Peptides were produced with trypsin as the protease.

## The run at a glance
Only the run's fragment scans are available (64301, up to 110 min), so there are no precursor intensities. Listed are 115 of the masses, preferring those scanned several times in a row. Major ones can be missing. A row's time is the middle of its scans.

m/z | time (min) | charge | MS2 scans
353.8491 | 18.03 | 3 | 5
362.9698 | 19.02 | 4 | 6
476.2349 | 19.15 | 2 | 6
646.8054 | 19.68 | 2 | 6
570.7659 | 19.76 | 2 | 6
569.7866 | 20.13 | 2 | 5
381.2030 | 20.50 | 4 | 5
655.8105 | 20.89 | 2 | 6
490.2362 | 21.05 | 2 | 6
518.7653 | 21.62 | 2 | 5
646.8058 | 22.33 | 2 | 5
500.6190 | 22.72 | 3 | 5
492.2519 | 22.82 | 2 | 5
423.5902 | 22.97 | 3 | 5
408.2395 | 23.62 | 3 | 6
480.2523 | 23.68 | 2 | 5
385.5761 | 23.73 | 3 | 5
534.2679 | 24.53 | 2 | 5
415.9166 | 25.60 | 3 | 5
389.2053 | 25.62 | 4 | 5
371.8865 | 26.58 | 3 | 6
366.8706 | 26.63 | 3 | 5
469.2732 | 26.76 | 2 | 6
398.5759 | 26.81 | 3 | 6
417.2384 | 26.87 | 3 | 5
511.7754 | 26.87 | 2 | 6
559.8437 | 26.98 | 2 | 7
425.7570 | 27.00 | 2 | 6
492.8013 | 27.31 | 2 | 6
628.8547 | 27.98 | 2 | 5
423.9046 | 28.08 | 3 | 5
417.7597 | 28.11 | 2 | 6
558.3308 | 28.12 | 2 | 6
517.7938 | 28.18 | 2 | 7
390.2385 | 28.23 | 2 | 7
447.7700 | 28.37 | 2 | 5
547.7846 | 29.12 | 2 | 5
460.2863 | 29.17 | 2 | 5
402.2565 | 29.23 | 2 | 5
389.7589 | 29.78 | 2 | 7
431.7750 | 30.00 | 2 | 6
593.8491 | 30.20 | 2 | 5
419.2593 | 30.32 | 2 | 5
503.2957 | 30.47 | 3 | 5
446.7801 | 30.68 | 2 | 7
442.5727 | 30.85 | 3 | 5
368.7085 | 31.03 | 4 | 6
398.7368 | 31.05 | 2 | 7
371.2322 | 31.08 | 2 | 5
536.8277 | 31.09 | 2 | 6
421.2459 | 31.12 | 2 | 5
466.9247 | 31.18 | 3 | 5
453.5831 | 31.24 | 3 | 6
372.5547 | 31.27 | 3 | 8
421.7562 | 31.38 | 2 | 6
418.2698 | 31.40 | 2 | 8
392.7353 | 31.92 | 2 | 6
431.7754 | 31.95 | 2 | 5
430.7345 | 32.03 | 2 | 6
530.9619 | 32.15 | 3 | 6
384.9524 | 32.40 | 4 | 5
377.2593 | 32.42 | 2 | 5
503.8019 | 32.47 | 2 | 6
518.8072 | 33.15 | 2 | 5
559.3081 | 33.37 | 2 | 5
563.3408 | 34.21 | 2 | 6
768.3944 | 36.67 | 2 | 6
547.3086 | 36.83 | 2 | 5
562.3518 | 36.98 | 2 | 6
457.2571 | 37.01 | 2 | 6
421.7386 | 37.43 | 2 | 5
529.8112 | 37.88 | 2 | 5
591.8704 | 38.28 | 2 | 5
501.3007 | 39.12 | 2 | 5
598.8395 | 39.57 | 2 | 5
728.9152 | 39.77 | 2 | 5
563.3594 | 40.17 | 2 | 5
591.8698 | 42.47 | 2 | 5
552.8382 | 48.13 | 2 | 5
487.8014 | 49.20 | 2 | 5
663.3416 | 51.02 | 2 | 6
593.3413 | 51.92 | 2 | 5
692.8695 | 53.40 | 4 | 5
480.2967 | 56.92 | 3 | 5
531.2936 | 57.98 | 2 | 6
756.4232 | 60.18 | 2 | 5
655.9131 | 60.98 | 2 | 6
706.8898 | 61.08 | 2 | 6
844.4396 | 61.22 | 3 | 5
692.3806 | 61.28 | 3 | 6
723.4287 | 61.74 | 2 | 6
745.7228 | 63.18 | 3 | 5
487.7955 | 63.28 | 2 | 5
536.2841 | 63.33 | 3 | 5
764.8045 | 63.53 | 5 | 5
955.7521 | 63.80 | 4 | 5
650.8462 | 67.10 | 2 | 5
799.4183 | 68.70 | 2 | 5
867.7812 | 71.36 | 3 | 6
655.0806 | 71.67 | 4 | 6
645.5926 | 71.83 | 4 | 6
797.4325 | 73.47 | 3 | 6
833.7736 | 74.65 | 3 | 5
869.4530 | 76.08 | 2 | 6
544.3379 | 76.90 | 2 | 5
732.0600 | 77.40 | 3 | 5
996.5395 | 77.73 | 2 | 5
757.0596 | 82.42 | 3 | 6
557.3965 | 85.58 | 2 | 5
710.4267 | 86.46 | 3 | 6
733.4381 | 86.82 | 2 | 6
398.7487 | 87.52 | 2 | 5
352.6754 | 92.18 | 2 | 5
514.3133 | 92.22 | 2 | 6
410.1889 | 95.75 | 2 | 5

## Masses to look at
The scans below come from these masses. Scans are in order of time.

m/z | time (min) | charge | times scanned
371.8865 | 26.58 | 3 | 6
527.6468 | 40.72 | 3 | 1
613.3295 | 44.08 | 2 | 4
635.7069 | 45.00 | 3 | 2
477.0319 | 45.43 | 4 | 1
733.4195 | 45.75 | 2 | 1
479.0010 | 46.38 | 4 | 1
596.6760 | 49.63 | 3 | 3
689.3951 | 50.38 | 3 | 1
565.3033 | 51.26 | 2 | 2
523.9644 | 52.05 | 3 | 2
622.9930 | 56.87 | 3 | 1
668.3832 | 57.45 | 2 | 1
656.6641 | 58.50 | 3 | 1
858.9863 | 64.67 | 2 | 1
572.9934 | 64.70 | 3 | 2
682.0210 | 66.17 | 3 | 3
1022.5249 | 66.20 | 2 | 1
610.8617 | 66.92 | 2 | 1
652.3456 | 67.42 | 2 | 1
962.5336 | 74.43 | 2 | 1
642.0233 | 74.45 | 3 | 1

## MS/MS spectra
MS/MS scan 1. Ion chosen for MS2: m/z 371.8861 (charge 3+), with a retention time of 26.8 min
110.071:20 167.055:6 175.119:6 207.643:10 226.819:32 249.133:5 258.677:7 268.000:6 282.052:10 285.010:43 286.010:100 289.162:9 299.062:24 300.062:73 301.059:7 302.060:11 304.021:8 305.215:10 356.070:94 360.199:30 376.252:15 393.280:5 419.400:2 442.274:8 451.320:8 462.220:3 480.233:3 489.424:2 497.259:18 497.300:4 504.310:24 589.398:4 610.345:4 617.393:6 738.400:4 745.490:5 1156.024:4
Sequence: [TMTpro]-AQIHAGGR
Posterior probability: 99%
Explained peaks: y1 = 175.12, y3 = 289.16, y4 = 360.20, y5 = 497.26, y5++ = 249.13, y6 = 610.35, y7 = 738.40, b1 = 376.25, b2 = 504.31, b3 = 617.39, y5-NH3 = 480.23, a3 = 589.40, immonium H = 110.07, tag ion = 305.22

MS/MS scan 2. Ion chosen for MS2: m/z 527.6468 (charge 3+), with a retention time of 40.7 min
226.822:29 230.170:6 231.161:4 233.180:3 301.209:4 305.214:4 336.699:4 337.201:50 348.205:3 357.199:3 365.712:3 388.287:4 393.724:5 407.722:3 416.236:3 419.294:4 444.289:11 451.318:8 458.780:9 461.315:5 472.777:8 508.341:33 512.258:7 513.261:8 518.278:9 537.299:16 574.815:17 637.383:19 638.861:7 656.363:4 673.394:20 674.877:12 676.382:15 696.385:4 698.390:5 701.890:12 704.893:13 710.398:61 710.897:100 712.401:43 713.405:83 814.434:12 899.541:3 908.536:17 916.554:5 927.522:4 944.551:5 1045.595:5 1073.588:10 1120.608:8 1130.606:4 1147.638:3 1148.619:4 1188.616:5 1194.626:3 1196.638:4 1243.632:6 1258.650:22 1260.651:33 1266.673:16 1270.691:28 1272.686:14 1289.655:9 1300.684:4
Sequence: [TMTpro]-RPDGTLEGK[TMTpro]
Posterior probability: 99%
Explained peaks: y1 = 451.32, y2 = 508.34, y3 = 637.38, y6 = 908.54, y8 = 1120.61, b1 = 461.32, b1++ = 231.16, b3 = 673.39, b3++ = 337.20, b4++ = 365.71, b5++ = 416.24, b6 = 944.55, b6++ = 472.78, b7 = 1073.59, b7++ = 537.30, b8 = 1130.61, b3-NH3 = 656.36, b4-H2O = 712.40, b4-NH3++ = 357.20, b5-NH3 = 814.43, b5-NH3++ = 407.72, b6-NH3 = 927.52, a6 = 916.55, a7 = 1045.60, tag ion = 305.21

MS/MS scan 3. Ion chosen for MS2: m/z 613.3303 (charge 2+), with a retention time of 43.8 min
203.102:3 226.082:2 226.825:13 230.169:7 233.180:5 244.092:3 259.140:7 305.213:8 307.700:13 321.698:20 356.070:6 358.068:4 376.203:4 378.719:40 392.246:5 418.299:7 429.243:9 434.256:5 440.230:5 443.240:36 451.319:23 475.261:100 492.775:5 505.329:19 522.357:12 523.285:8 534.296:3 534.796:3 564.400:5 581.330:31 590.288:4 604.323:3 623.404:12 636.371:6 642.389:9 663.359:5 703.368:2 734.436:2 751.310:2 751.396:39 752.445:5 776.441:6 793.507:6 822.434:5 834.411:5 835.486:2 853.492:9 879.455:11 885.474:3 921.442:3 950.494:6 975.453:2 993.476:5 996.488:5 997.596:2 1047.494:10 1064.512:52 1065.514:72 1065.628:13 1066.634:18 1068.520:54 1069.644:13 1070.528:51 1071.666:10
Sequence: [TMTpro]-SMIDAGATR
Posterior probability: 99%
Explained peaks: y5 = 475.26, y6 = 590.29, y7 = 703.37, y8 = 834.41, b1 = 392.25, b2 = 523.29, b3 = 636.37, b4 = 751.40, b5 = 822.43, b6 = 879.46, b7 = 950.49, y2-NH3 = 259.14, precursor-H2O++ = 604.32, int. DAG = 244.09, tag ion = 305.21
Probable co-eluting peptide: [TMTpro]-LSHNEVTETAK[TMTpro], 3+, precursor 613.01. Ions: y1 = 451.32, b2 = 505.33, y2 = 522.36, y3 = 623.40, b3 = 642.39, y4 = 752.45, y5 = 853.49, b5 = 885.47

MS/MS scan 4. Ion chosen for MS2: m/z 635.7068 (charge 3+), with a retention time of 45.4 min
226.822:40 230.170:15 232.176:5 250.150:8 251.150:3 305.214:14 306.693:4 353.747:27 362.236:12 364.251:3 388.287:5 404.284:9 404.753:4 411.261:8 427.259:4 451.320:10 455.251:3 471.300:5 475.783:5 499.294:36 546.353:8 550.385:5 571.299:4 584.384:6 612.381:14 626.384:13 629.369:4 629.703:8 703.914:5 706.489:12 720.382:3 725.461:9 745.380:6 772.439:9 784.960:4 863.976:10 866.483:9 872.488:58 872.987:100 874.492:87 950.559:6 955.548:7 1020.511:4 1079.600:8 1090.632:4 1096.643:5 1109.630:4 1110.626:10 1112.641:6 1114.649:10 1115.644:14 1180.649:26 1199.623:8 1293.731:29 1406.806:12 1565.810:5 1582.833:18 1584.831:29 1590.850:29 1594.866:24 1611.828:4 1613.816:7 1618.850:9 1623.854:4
Sequence: [TMTpro]-GHILTEEDK[TMTpro]VR
Posterior probability: 99%
Explained peaks: y3 = 706.49, y3++ = 353.75, y4++ = 411.26, y5 = 950.56, y5++ = 475.78, y6 = 1079.60, y7 = 1180.65, y8 = 1293.73, y9 = 1406.81, y9++ = 703.91, y10++ = 772.44, b1 = 362.24, b2 = 499.29, b2++ = 250.15, b3 = 612.38, b3++ = 306.69, b4 = 725.46, b6 = 955.55, b8 = 1199.62, b5-H2O++ = 404.75, a2 = 471.30, a3 = 584.38, precursor-H2O+++ = 629.70, tag ion = 305.21

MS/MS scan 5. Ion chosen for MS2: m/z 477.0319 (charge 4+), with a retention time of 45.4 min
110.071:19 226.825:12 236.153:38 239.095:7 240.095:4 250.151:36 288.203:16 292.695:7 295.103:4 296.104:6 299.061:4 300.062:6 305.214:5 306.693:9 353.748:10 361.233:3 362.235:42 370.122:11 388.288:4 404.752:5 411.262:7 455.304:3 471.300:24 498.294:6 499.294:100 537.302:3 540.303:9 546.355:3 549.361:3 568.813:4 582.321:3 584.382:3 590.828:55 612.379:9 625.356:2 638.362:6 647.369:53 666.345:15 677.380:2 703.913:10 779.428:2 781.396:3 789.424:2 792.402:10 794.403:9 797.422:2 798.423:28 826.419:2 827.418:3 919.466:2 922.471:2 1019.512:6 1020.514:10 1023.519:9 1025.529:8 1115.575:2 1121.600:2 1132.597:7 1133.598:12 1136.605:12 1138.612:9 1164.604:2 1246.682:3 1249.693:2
The same neutral mass as scan 4, at another charge and at about the same time. The peaks in common include that scan's b1, b2, b2++, b3, b3++, y3++, y4++ and y9++.
Sequence: [TMTpro]-GHILTEEDK[TMTpro]VR
Posterior probability: 99%
Explained peaks: y3++ = 353.75, y4++ = 411.26, y6++ = 540.30, y7++ = 590.83, y8++ = 647.37, y9++ = 703.91, b1 = 362.24, b2 = 499.29, b2++ = 250.15, b3 = 612.38, b3++ = 306.69, y8-H2O++ = 638.36, b5-H2O++ = 404.75, a2 = 471.30, a3 = 584.38, int. EDK[TMTpro] = 677.38, immonium H = 110.07, tag ion = 305.21

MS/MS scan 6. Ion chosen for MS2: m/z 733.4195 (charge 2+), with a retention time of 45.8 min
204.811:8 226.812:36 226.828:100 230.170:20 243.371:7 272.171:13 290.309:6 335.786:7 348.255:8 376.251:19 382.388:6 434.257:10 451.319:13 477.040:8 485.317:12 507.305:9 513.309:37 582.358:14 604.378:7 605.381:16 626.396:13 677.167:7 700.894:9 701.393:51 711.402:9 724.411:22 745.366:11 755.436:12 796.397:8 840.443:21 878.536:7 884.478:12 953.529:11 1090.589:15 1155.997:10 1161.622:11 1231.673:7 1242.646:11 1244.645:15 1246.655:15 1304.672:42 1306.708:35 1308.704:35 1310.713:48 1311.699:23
Sequence: [TMTpro]-AHIEEMK[TMTpro]
Posterior probability: 99%
Explained peaks: y1 = 451.32, y2 = 582.36, y3 = 711.40, y4 = 840.44, y5 = 953.53, y6 = 1090.59, b1 = 376.25, b2 = 513.31, b3 = 626.40, b4 = 755.44, b5 = 884.48, a1 = 348.26, a2 = 485.32, precursor-H2O++ = 724.41

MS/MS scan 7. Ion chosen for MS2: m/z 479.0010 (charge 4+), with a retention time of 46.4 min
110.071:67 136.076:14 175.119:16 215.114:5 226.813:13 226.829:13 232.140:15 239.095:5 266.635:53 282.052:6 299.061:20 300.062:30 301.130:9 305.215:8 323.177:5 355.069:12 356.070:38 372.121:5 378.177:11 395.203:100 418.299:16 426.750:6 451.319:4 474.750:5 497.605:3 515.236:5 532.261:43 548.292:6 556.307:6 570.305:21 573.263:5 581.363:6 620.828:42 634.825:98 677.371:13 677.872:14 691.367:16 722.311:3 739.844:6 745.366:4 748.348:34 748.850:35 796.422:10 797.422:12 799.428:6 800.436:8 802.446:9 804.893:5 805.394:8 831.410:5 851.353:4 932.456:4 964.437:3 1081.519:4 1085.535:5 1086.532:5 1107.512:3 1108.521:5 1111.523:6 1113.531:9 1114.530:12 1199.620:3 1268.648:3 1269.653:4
Sequence: [TMTpro]-IYDRETGEIHYGR
Posterior probability: 99%
Explained peaks: y1 = 175.12, y2 = 232.14, y3 = 395.20, y4 = 532.26, y4++ = 266.64, y5++ = 323.18, y7 = 831.41, y8 = 932.46, y12++ = 748.35, b1 = 418.30, b2 = 581.36, b4++ = 426.75, b7++ = 570.31, b8 = 1268.65, b8++ = 634.83, b9++ = 691.37, y2-NH3 = 215.11, y3-NH3 = 378.18, y4-NH3 = 515.24, int. HY = 301.13, immonium H = 110.07, immonium Y = 136.08, tag ion = 305.22, y12++ isotope = 748.85, b8 isotope = 1269.65

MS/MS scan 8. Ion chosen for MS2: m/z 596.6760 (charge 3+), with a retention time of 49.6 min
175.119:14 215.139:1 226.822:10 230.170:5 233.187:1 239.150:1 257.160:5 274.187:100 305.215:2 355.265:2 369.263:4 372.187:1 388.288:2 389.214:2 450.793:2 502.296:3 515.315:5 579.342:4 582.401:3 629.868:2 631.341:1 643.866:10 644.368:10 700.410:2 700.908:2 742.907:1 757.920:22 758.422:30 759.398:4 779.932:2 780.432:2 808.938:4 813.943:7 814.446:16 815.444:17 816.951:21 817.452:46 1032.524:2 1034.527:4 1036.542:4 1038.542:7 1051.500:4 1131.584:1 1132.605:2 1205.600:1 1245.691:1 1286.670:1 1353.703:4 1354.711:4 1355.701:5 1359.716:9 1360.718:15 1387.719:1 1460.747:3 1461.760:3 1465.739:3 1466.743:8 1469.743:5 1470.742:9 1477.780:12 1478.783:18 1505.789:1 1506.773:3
Sequence: [TMTpro]-K[TMTpro]YEQEIDVR
Posterior probability: 99%
Explained peaks: y1 = 175.12, y2 = 274.19, y3 = 389.21, y4 = 502.30, y5 = 631.34, y6 = 759.40, y8 = 1051.50, b1++ = 369.26, b2++ = 450.79, b3++ = 515.32, b4++ = 579.34, b5++ = 643.87, b6++ = 700.41, b7++ = 757.92, y2-NH3 = 257.16, y3-NH3 = 372.19, tag ion = 305.22, b5++ isotope = 644.37, b6++ isotope = 700.91, b7++ isotope = 758.42

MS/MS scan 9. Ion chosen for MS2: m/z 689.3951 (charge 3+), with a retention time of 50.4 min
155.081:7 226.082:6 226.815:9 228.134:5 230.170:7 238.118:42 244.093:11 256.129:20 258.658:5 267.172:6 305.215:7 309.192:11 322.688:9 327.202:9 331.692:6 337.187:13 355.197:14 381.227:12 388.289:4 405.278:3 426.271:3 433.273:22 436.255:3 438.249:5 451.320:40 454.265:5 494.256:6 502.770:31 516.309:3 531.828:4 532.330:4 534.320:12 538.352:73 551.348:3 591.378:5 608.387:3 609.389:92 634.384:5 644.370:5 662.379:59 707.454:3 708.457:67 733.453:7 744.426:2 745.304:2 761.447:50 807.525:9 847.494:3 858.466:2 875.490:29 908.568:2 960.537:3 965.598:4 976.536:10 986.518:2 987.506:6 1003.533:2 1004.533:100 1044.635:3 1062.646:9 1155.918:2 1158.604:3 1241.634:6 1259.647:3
Sequence: [TMTpro]-QTQVNEPGTVVASK[TMTpro]
Posterior probability: 99%
Explained peaks: y1 = 451.32, y2 = 538.35, y3 = 609.39, y4 = 708.46, y5 = 807.53, y6 = 908.57, y7 = 965.60, y8 = 1062.65, y8++ = 531.83, b1 = 433.27, b2 = 534.32, b3 = 662.38, b4 = 761.45, b5 = 875.49, b6 = 1004.53, b8 = 1158.60, b9 = 1259.65, y3-H2O = 591.38, y8-H2O = 1044.64, b2-H2O = 516.31, b3-H2O = 644.37, b4-NH3 = 744.43, b5-NH3 = 858.47, b6-H2O = 986.52, b6-NH3 = 987.51, b9-H2O = 1241.63, a1 = 405.28, a3 = 634.38, a4 = 733.45, a5 = 847.49, a6 = 976.54, int. PG = 155.08, int. NE-H2O = 226.08, int. QV = 228.13, int. PGT-H2O = 238.12, int. NE = 244.09, int. PGT = 256.13, int. PGTV = 355.20, int. PGTVV = 454.27, tag ion = 305.22, y8++ isotope = 532.33

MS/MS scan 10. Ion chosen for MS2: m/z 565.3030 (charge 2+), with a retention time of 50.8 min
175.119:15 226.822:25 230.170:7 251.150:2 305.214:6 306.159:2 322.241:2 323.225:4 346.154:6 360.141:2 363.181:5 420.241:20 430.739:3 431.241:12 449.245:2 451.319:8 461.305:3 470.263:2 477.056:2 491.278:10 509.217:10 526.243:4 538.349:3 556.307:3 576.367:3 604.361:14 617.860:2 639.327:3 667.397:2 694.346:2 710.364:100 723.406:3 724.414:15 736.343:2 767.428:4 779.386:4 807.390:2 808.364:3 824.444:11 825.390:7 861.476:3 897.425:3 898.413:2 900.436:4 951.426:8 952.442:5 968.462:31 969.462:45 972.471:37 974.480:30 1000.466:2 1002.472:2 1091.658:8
Sequence: [TMTpro]-N[Deamidated]AIYGMR
Posterior probability: 99%
Explained peaks: y1 = 175.12, y2 = 306.16, y3 = 363.18, y4 = 526.24, y5 = 639.33, y6 = 710.36, b1 = 420.24, b2 = 491.28, b3 = 604.36, b4 = 767.43, b5 = 824.44, y3-NH3 = 346.15, y4-NH3 = 509.22, a3 = 576.37, tag ion = 305.21

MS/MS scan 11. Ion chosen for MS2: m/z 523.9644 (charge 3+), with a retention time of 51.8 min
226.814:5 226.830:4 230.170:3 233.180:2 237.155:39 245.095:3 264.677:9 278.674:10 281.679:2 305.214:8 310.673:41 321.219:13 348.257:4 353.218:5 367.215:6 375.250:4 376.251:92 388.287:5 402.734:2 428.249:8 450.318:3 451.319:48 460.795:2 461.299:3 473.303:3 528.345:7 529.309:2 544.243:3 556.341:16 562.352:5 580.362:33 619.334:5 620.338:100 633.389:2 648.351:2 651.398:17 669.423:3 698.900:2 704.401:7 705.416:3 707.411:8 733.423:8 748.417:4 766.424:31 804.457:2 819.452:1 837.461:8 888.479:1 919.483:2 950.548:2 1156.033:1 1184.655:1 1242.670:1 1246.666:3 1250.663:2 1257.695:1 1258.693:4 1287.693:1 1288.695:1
Sequence: [TMTpro]-APM[Oxidation]IADAEK[TMTpro]
Posterior probability: 99%
Explained peaks: y1 = 451.32, y2 = 580.36, y3 = 651.40, y4 = 766.42, y5 = 837.46, y6 = 950.55, b1 = 376.25, b2 = 473.30, b3 = 620.34, b4 = 733.42, b5 = 804.46, b6 = 919.48, y2-H2O = 562.35, y2-H2O++ = 281.68, y3-H2O = 633.39, y4-H2O = 748.42, y5-H2O = 819.45, b3-CH4SO = 556.34, b4-CH4SO = 669.42, a1 = 348.26, int. PM[Oxidation] = 245.10, int. PM[Oxidation]IAD = 544.24, tag ion = 305.21

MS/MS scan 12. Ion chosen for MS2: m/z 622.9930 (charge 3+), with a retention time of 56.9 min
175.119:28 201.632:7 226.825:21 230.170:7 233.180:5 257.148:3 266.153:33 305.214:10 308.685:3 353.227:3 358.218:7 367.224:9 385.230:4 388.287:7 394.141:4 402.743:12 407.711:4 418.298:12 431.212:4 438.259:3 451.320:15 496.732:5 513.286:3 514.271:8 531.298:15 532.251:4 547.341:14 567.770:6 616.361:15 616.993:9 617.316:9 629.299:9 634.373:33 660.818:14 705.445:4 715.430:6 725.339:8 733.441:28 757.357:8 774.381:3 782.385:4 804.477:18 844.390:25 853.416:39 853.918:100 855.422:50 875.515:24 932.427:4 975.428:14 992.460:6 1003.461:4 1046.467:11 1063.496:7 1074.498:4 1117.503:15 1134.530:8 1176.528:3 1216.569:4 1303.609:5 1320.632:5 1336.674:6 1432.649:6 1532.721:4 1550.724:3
Sequence: [TMTpro]-LESVAAMSQDEARR
Posterior probability: 99%
Explained peaks: y1 = 175.12, y3++ = 201.63, y4 = 531.30, y4++ = 266.15, y6 = 774.38, y7++ = 431.21, y8 = 992.46, y8++ = 496.73, y9 = 1063.50, y9++ = 532.25, y10 = 1134.53, y10++ = 567.77, y12 = 1320.63, y12++ = 660.82, y13++ = 725.34, b1 = 418.30, b2 = 547.34, b3 = 634.37, b4 = 733.44, b5 = 804.48, b6 = 875.52, b10 = 1336.67, y3-NH3 = 385.23, y4-H2O = 513.29, y4-NH3 = 514.27, y4-H2O++ = 257.15, y5-NH3 = 629.30, y6-NH3 = 757.36, y7-NH3 = 844.39, y8-NH3 = 975.43, y9-NH3 = 1046.47, y10-NH3 = 1117.50, y11-NH3 = 1216.57, y12-NH3 = 1303.61, y13-NH3 = 1432.65, b3-H2O = 616.36, b4-H2O = 715.43, a4 = 705.45, precursor-H2O+++ = 616.99, tag ion = 305.21

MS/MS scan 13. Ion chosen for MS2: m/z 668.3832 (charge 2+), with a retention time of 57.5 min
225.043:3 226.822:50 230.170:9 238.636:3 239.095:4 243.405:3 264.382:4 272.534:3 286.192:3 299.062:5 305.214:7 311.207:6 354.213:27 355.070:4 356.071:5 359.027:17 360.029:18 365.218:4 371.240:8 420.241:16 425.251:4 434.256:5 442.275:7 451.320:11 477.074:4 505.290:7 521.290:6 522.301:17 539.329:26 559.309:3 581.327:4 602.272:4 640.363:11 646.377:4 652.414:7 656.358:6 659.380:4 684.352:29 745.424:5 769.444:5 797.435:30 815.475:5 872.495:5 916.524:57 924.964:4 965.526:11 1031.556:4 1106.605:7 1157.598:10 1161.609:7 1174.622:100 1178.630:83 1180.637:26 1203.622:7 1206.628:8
Sequence: [TMTpro]-DTYIPAPVR
Posterior probability: 99%
Explained peaks: y3 = 371.24, y4 = 442.28, y5 = 539.33, y6 = 652.41, y7 = 815.48, y8 = 916.52, b1 = 420.24, b2 = 521.29, b3 = 684.35, b4 = 797.44, b6 = 965.53, y3-NH3 = 354.21, y4-NH3 = 425.25, y5-NH3 = 522.30, a3 = 656.36, a4 = 769.44, precursor-H2O++ = 659.38, int. PAPV = 365.22, tag ion = 305.21

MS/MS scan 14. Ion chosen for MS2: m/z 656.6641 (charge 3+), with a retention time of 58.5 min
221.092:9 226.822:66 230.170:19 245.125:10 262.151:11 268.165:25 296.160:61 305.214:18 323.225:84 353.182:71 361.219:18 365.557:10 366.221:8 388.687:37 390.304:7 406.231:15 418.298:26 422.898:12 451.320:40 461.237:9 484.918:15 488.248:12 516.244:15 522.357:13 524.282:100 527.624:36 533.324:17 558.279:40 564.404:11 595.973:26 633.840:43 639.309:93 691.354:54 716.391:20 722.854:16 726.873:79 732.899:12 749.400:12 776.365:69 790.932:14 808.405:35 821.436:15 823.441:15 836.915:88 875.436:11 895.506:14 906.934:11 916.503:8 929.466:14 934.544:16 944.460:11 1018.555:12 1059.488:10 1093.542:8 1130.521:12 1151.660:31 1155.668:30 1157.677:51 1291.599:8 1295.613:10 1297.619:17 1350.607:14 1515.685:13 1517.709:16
Sequence: [TMTpro]-EAIGYADS[Dehydrated]VHDYVSR
Posterior probability: 65%
Close rivals: [TMTpro]-EAIGYAD[Dehydrated]SVHDYVSR 25%
The fragments leave the site open.
Explained peaks (best match): y2 = 262.15, y3 = 361.22, y4 = 524.28, y5 = 639.31, y6 = 776.37, y6++ = 388.69, y7 = 875.44, y8 = 944.46, y9 = 1059.49, y10 = 1130.52, y12 = 1350.61, b8 = 1093.54, b11++ = 722.85, y2-NH3 = 245.13, y14-NH3 = 1517.71, tag ion = 305.21

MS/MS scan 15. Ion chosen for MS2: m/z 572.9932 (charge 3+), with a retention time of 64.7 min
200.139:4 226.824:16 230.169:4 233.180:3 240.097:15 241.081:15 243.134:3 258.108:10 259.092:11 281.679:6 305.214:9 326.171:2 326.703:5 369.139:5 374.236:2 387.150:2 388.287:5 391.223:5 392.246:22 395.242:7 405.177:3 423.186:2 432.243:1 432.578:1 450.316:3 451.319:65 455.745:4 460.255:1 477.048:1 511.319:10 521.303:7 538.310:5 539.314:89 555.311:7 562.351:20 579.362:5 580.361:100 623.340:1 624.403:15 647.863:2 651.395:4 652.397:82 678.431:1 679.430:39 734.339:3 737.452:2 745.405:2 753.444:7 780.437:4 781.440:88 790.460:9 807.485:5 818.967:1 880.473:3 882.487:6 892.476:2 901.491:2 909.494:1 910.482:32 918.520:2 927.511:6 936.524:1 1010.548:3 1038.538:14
Sequence: [TMTpro]-SFIEEQVEK[TMTpro]
Posterior probability: 99%
Explained peaks: y1 = 451.32, y2 = 580.36, y3 = 679.43, y4 = 807.49, y5 = 936.52, b1 = 392.25, b2 = 539.31, b3 = 652.40, b4 = 781.44, b5 = 910.48, b6 = 1038.54, y2-H2O = 562.35, y2-H2O++ = 281.68, y4-NH3 = 790.46, y4-H2O++ = 395.24, y5-H2O = 918.52, y5-NH3++ = 460.26, b2-H2O = 521.30, b5-H2O = 892.48, a2 = 511.32, a3 = 624.40, a4 = 753.44, a5 = 882.49, a6 = 1010.55, int. EQ-H2O = 240.10, int. EE-H2O = 241.08, int. IE = 243.13, int. EQ = 258.11, int. EE = 259.09, int. EEQ-H2O = 369.14, int. EEQ = 387.15, tag ion = 305.21

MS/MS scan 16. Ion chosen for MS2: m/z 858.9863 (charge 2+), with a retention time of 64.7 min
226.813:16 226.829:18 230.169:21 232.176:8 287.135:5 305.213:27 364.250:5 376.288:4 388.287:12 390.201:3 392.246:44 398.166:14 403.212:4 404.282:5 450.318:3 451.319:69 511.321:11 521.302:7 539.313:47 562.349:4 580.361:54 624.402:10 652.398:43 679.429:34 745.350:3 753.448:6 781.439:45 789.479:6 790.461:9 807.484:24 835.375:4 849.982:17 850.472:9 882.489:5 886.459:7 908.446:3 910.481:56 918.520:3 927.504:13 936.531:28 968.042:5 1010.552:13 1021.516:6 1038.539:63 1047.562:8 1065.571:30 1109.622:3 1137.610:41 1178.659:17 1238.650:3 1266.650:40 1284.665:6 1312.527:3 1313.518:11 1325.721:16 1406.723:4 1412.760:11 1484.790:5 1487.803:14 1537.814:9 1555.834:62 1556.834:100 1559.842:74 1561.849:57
Same neutral mass as scan 15, in a different charge state and at about the same time. Shared peaks include that scan's b4, b5, b6, y1, y2, y3, y4 and y5.
Sequence: [TMTpro]-SFIEEQVEK[TMTpro]
Posterior probability: 99%
Explained peaks: y1 = 451.32, y2 = 580.36, y3 = 679.43, y4 = 807.48, y5 = 936.53, y6 = 1065.57, y7 = 1178.66, y8 = 1325.72, b1 = 392.25, b2 = 539.31, b3 = 652.40, b4 = 781.44, b5 = 910.48, b6 = 1038.54, b7 = 1137.61, b8 = 1266.65, y2-H2O = 562.35, y4-H2O = 789.48, y4-NH3 = 790.46, y5-H2O = 918.52, y6-H2O = 1047.56, b2-H2O = 521.30, b6-NH3 = 1021.52, a1 = 364.25, a2 = 511.32, a3 = 624.40, a4 = 753.45, a5 = 882.49, a8 = 1238.65, precursor-H2O++ = 849.98, precursor-NH3++ = 850.47, int. FIE = 390.20, tag ion = 305.21

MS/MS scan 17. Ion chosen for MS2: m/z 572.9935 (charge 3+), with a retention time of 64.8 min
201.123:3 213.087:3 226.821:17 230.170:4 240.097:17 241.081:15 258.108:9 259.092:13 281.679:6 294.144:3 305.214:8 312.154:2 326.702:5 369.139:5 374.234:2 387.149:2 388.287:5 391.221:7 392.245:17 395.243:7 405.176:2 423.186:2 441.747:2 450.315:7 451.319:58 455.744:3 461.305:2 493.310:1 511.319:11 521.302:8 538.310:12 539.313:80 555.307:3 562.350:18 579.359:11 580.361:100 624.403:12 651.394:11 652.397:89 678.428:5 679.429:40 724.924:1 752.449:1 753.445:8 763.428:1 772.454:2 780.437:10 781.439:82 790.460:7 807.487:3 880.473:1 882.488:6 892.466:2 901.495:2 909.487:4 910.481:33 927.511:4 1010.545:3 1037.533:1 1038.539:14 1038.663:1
Same neutral mass as scan 16, in a different charge state and at about the same time. Shared peaks include that scan's b3, b4, b5, b6, y1, y2, y3 and y4.
Sequence: [TMTpro]-SFIEEQVEK[TMTpro]
Posterior probability: 99%
Explained peaks: y1 = 451.32, y2 = 580.36, y3 = 679.43, y4 = 807.49, b1 = 392.25, b2 = 539.31, b3 = 652.40, b4 = 781.44, b5 = 910.48, b6 = 1038.54, y2-H2O = 562.35, y2-H2O++ = 281.68, y4-NH3 = 790.46, y4-H2O++ = 395.24, b2-H2O = 521.30, b4-H2O = 763.43, b5-H2O = 892.47, a2 = 511.32, a3 = 624.40, a4 = 753.45, a5 = 882.49, a6 = 1010.55, int. EQ-H2O = 240.10, int. EE-H2O = 241.08, int. EQ = 258.11, int. EE = 259.09, int. EEQ-H2O = 369.14, int. EEQ = 387.15, tag ion = 305.21

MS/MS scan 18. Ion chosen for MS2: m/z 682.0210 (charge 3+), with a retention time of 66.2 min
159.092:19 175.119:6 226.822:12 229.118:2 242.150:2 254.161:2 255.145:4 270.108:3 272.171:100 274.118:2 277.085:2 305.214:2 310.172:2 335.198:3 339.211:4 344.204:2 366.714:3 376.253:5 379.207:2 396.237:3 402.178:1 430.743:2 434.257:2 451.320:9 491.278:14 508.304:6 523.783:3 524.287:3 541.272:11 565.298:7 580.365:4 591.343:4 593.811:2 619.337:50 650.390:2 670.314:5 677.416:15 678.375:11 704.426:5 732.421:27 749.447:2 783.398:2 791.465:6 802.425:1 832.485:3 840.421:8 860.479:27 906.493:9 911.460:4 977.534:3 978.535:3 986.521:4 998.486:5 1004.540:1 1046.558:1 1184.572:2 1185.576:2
Sequence: [TMTpro]-ADQIQWSAGIEPGDPR
Posterior probability: 70%
Close rivals: [TMTpro]-ADQIQWASGIEPGDPR 25%
Another sequence also explains some of the peaks.
Explained peaks (best match): y1 = 175.12, y2 = 272.17, y5 = 541.27, y6 = 670.31, y7 = 783.40, y8 = 840.42, y9 = 911.46, y10 = 998.49, y11 = 1184.57, b1 = 376.25, b2 = 491.28, b3 = 619.34, b4 = 732.42, b5 = 860.48, b6 = 1046.56, y2-H2O = 254.16, y2-NH3 = 255.15, a3 = 591.34, a4 = 704.43, a5 = 832.49, int. QI = 242.15, int. PGD = 270.11, int. WS = 274.12, int. QWS = 402.18, immonium W = 159.09, tag ion = 305.21, y11 isotope = 1185.58

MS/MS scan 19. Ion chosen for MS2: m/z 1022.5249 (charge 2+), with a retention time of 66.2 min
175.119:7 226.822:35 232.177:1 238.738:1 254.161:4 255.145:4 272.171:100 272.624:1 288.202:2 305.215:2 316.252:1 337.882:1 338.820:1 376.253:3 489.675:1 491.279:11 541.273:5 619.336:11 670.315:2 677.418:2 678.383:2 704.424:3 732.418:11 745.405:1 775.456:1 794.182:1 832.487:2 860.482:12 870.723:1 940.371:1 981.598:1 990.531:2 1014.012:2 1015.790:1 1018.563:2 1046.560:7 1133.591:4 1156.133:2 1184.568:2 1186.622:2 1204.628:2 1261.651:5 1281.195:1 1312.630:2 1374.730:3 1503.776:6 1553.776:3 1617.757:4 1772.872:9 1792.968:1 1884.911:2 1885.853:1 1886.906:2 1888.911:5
Sequence: [TMTpro]-ADQIQWSAGIEPGDPR
Posterior probability: 98%
Explained peaks: y1 = 175.12, y2 = 272.17, y5 = 541.27, y6 = 670.32, y11 = 1184.57, y12 = 1312.63, y14 = 1553.78, b1 = 376.25, b2 = 491.28, b3 = 619.34, b4 = 732.42, b5 = 860.48, b6 = 1046.56, b7 = 1133.59, b8 = 1204.63, b9 = 1261.65, b10 = 1374.73, b11 = 1503.78, b14 = 1772.87, y2-H2O = 254.16, y2-NH3 = 255.15, b8-H2O = 1186.62, a4 = 704.42, a5 = 832.49, a6 = 1018.56, precursor-NH3++ = 1014.01, tag ion = 305.22

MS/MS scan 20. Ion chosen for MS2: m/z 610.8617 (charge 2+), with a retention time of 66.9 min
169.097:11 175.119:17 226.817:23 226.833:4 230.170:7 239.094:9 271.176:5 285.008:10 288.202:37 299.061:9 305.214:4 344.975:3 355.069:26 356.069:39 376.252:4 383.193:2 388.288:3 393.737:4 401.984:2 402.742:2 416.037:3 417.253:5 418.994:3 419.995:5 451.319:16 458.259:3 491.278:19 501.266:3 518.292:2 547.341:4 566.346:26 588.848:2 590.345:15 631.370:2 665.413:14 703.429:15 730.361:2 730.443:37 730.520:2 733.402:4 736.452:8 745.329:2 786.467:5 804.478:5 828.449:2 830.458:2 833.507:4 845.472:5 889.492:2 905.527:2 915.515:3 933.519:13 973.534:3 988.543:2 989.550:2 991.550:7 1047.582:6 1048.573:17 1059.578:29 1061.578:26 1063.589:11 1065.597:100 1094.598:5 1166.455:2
Sequence: [TMTpro]-ADVLTELR
Posterior probability: 99%
Explained peaks: y1 = 175.12, y2 = 288.20, y4 = 518.29, y5 = 631.37, y6 = 730.44, y7 = 845.47, b1 = 376.25, b2 = 491.28, b3 = 590.35, b4 = 703.43, b5 = 804.48, b6 = 933.52, y2-NH3 = 271.18, y4-NH3 = 501.27, y7-NH3 = 828.45, b5-H2O = 786.47, b6-H2O = 915.52, a6 = 905.53, tag ion = 305.21

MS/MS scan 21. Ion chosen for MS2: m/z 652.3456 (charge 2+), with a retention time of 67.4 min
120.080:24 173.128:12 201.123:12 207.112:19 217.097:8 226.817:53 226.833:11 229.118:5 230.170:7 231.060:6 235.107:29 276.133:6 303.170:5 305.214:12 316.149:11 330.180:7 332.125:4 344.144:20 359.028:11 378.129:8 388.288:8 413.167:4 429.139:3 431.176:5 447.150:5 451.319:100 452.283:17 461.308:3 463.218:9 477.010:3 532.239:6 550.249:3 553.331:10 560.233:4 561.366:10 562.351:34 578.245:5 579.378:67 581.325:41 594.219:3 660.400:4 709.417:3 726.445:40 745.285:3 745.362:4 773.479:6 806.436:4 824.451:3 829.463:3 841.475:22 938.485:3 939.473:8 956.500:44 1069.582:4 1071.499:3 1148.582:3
Sequence: FSIDDFQK[TMTpro]
Posterior probability: 99%
Explained peaks: y1 = 451.32, y2 = 579.38, y3 = 726.45, y4 = 841.48, y5 = 956.50, y6 = 1069.58, b2 = 235.11, b4 = 463.22, b5 = 578.25, y2-H2O = 561.37, y2-NH3 = 562.35, y3-NH3 = 709.42, y4-NH3 = 824.45, y5-H2O = 938.49, y5-NH3 = 939.47, b2-H2O = 217.10, b3-H2O = 330.18, b5-H2O = 560.23, a2 = 207.11, a5 = 550.25, int. SI-CO = 173.13, int. SI = 201.12, int. ID = 229.12, int. DD = 231.06, int. FQ = 276.13, int. SID = 316.15, int. IDD = 344.14, int. DDF = 378.13, int. SIDD = 431.18, immonium F = 120.08, tag ion = 305.21

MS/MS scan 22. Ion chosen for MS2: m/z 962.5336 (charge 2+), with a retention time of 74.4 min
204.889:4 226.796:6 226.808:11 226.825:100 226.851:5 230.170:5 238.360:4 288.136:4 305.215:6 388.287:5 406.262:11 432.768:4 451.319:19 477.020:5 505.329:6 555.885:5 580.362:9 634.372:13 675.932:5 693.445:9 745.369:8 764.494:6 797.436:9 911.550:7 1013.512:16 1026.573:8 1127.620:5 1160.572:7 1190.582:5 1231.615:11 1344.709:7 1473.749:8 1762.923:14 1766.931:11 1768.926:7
Sequence: [TMTpro]-TVEYTDFALEK[TMTpro]
Posterior probability: 99%
Explained peaks: y1 = 451.32, y2 = 580.36, y3 = 693.45, y5 = 911.55, y6 = 1026.57, y7 = 1127.62, b1 = 406.26, b2 = 505.33, b3 = 634.37, b4 = 797.44, b6 = 1013.51, b7 = 1160.57, b8 = 1231.62, b9 = 1344.71, b10 = 1473.75, tag ion = 305.22

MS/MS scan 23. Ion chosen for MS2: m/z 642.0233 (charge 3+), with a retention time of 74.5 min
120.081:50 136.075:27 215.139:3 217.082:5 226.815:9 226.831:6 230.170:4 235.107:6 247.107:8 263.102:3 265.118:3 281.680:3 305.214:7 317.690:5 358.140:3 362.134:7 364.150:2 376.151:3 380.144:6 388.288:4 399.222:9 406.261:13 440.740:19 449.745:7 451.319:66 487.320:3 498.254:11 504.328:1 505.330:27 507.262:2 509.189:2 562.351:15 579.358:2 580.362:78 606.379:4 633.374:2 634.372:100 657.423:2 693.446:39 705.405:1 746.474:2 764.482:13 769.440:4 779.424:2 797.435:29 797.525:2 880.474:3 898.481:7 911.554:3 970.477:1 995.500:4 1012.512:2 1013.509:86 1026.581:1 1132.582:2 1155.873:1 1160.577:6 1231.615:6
Same neutral mass as scan 22, at another charge and at about the same time. The peaks in common include scan 22's b6, b7, b8, y1, y2, y3, y5 and y6.
Sequence: [TMTpro]-TVEYTDFALEK[TMTpro]
Posterior probability: 99%
Explained peaks: y1 = 451.32, y2 = 580.36, y3 = 693.45, y4 = 764.48, y5 = 911.55, y6 = 1026.58, b1 = 406.26, b2 = 505.33, b3 = 634.37, b4 = 797.44, b5 = 898.48, b6 = 1013.51, b7 = 1160.58, b8 = 1231.62, y2-H2O = 562.35, y2-H2O++ = 281.68, y4-H2O = 746.47, b2-H2O = 487.32, b4-H2O = 779.42, b5-H2O = 880.47, b6-H2O = 995.50, a3 = 606.38, a4 = 769.44, a7 = 1132.58, int. TD = 217.08, int. DF-CO = 235.11, int. YT-H2O = 247.11, int. DF = 263.10, int. YT = 265.12, int. YTD-H2O = 362.13, int. TDF = 364.15, int. YTD = 380.14, int. EYTD = 509.19, immonium F = 120.08, immonium Y = 136.08, tag ion = 305.21

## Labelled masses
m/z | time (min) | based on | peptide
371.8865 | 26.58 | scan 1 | [TMTpro]-AQIHAGGR
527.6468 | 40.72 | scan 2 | [TMTpro]-RPDGTLEGK[TMTpro]
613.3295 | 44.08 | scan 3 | [TMTpro]-SMIDAGATR
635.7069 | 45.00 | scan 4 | [TMTpro]-GHILTEEDK[TMTpro]VR
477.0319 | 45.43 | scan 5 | [TMTpro]-GHILTEEDK[TMTpro]VR
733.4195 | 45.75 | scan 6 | [TMTpro]-AHIEEMK[TMTpro]
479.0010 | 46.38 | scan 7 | [TMTpro]-IYDRETGEIHYGR
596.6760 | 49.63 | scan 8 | [TMTpro]-K[TMTpro]YEQEIDVR
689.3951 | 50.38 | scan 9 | [TMTpro]-QTQVNEPGTVVASK[TMTpro]
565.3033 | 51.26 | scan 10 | [TMTpro]-N[Deamidated]AIYGMR
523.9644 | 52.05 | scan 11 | [TMTpro]-APM[Oxidation]IADAEK[TMTpro]
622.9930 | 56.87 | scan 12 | [TMTpro]-LESVAAMSQDEARR
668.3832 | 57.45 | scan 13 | [TMTpro]-DTYIPAPVR
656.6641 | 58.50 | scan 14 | [TMTpro]-EAIGYADS[Dehydrated]VHDYVSR (site uncertain)
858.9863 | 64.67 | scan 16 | [TMTpro]-SFIEEQVEK[TMTpro]
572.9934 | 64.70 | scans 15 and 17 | [TMTpro]-SFIEEQVEK[TMTpro]
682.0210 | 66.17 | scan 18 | [TMTpro]-ADQIQWSAGIEPGDPR (uncertain)
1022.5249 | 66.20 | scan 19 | [TMTpro]-ADQIQWSAGIEPGDPR
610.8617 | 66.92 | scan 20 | [TMTpro]-ADVLTELR
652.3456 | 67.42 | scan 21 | FSIDDFQK[TMTpro]
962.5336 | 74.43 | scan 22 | [TMTpro]-TVEYTDFALEK[TMTpro]
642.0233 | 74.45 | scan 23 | [TMTpro]-TVEYTDFALEK[TMTpro]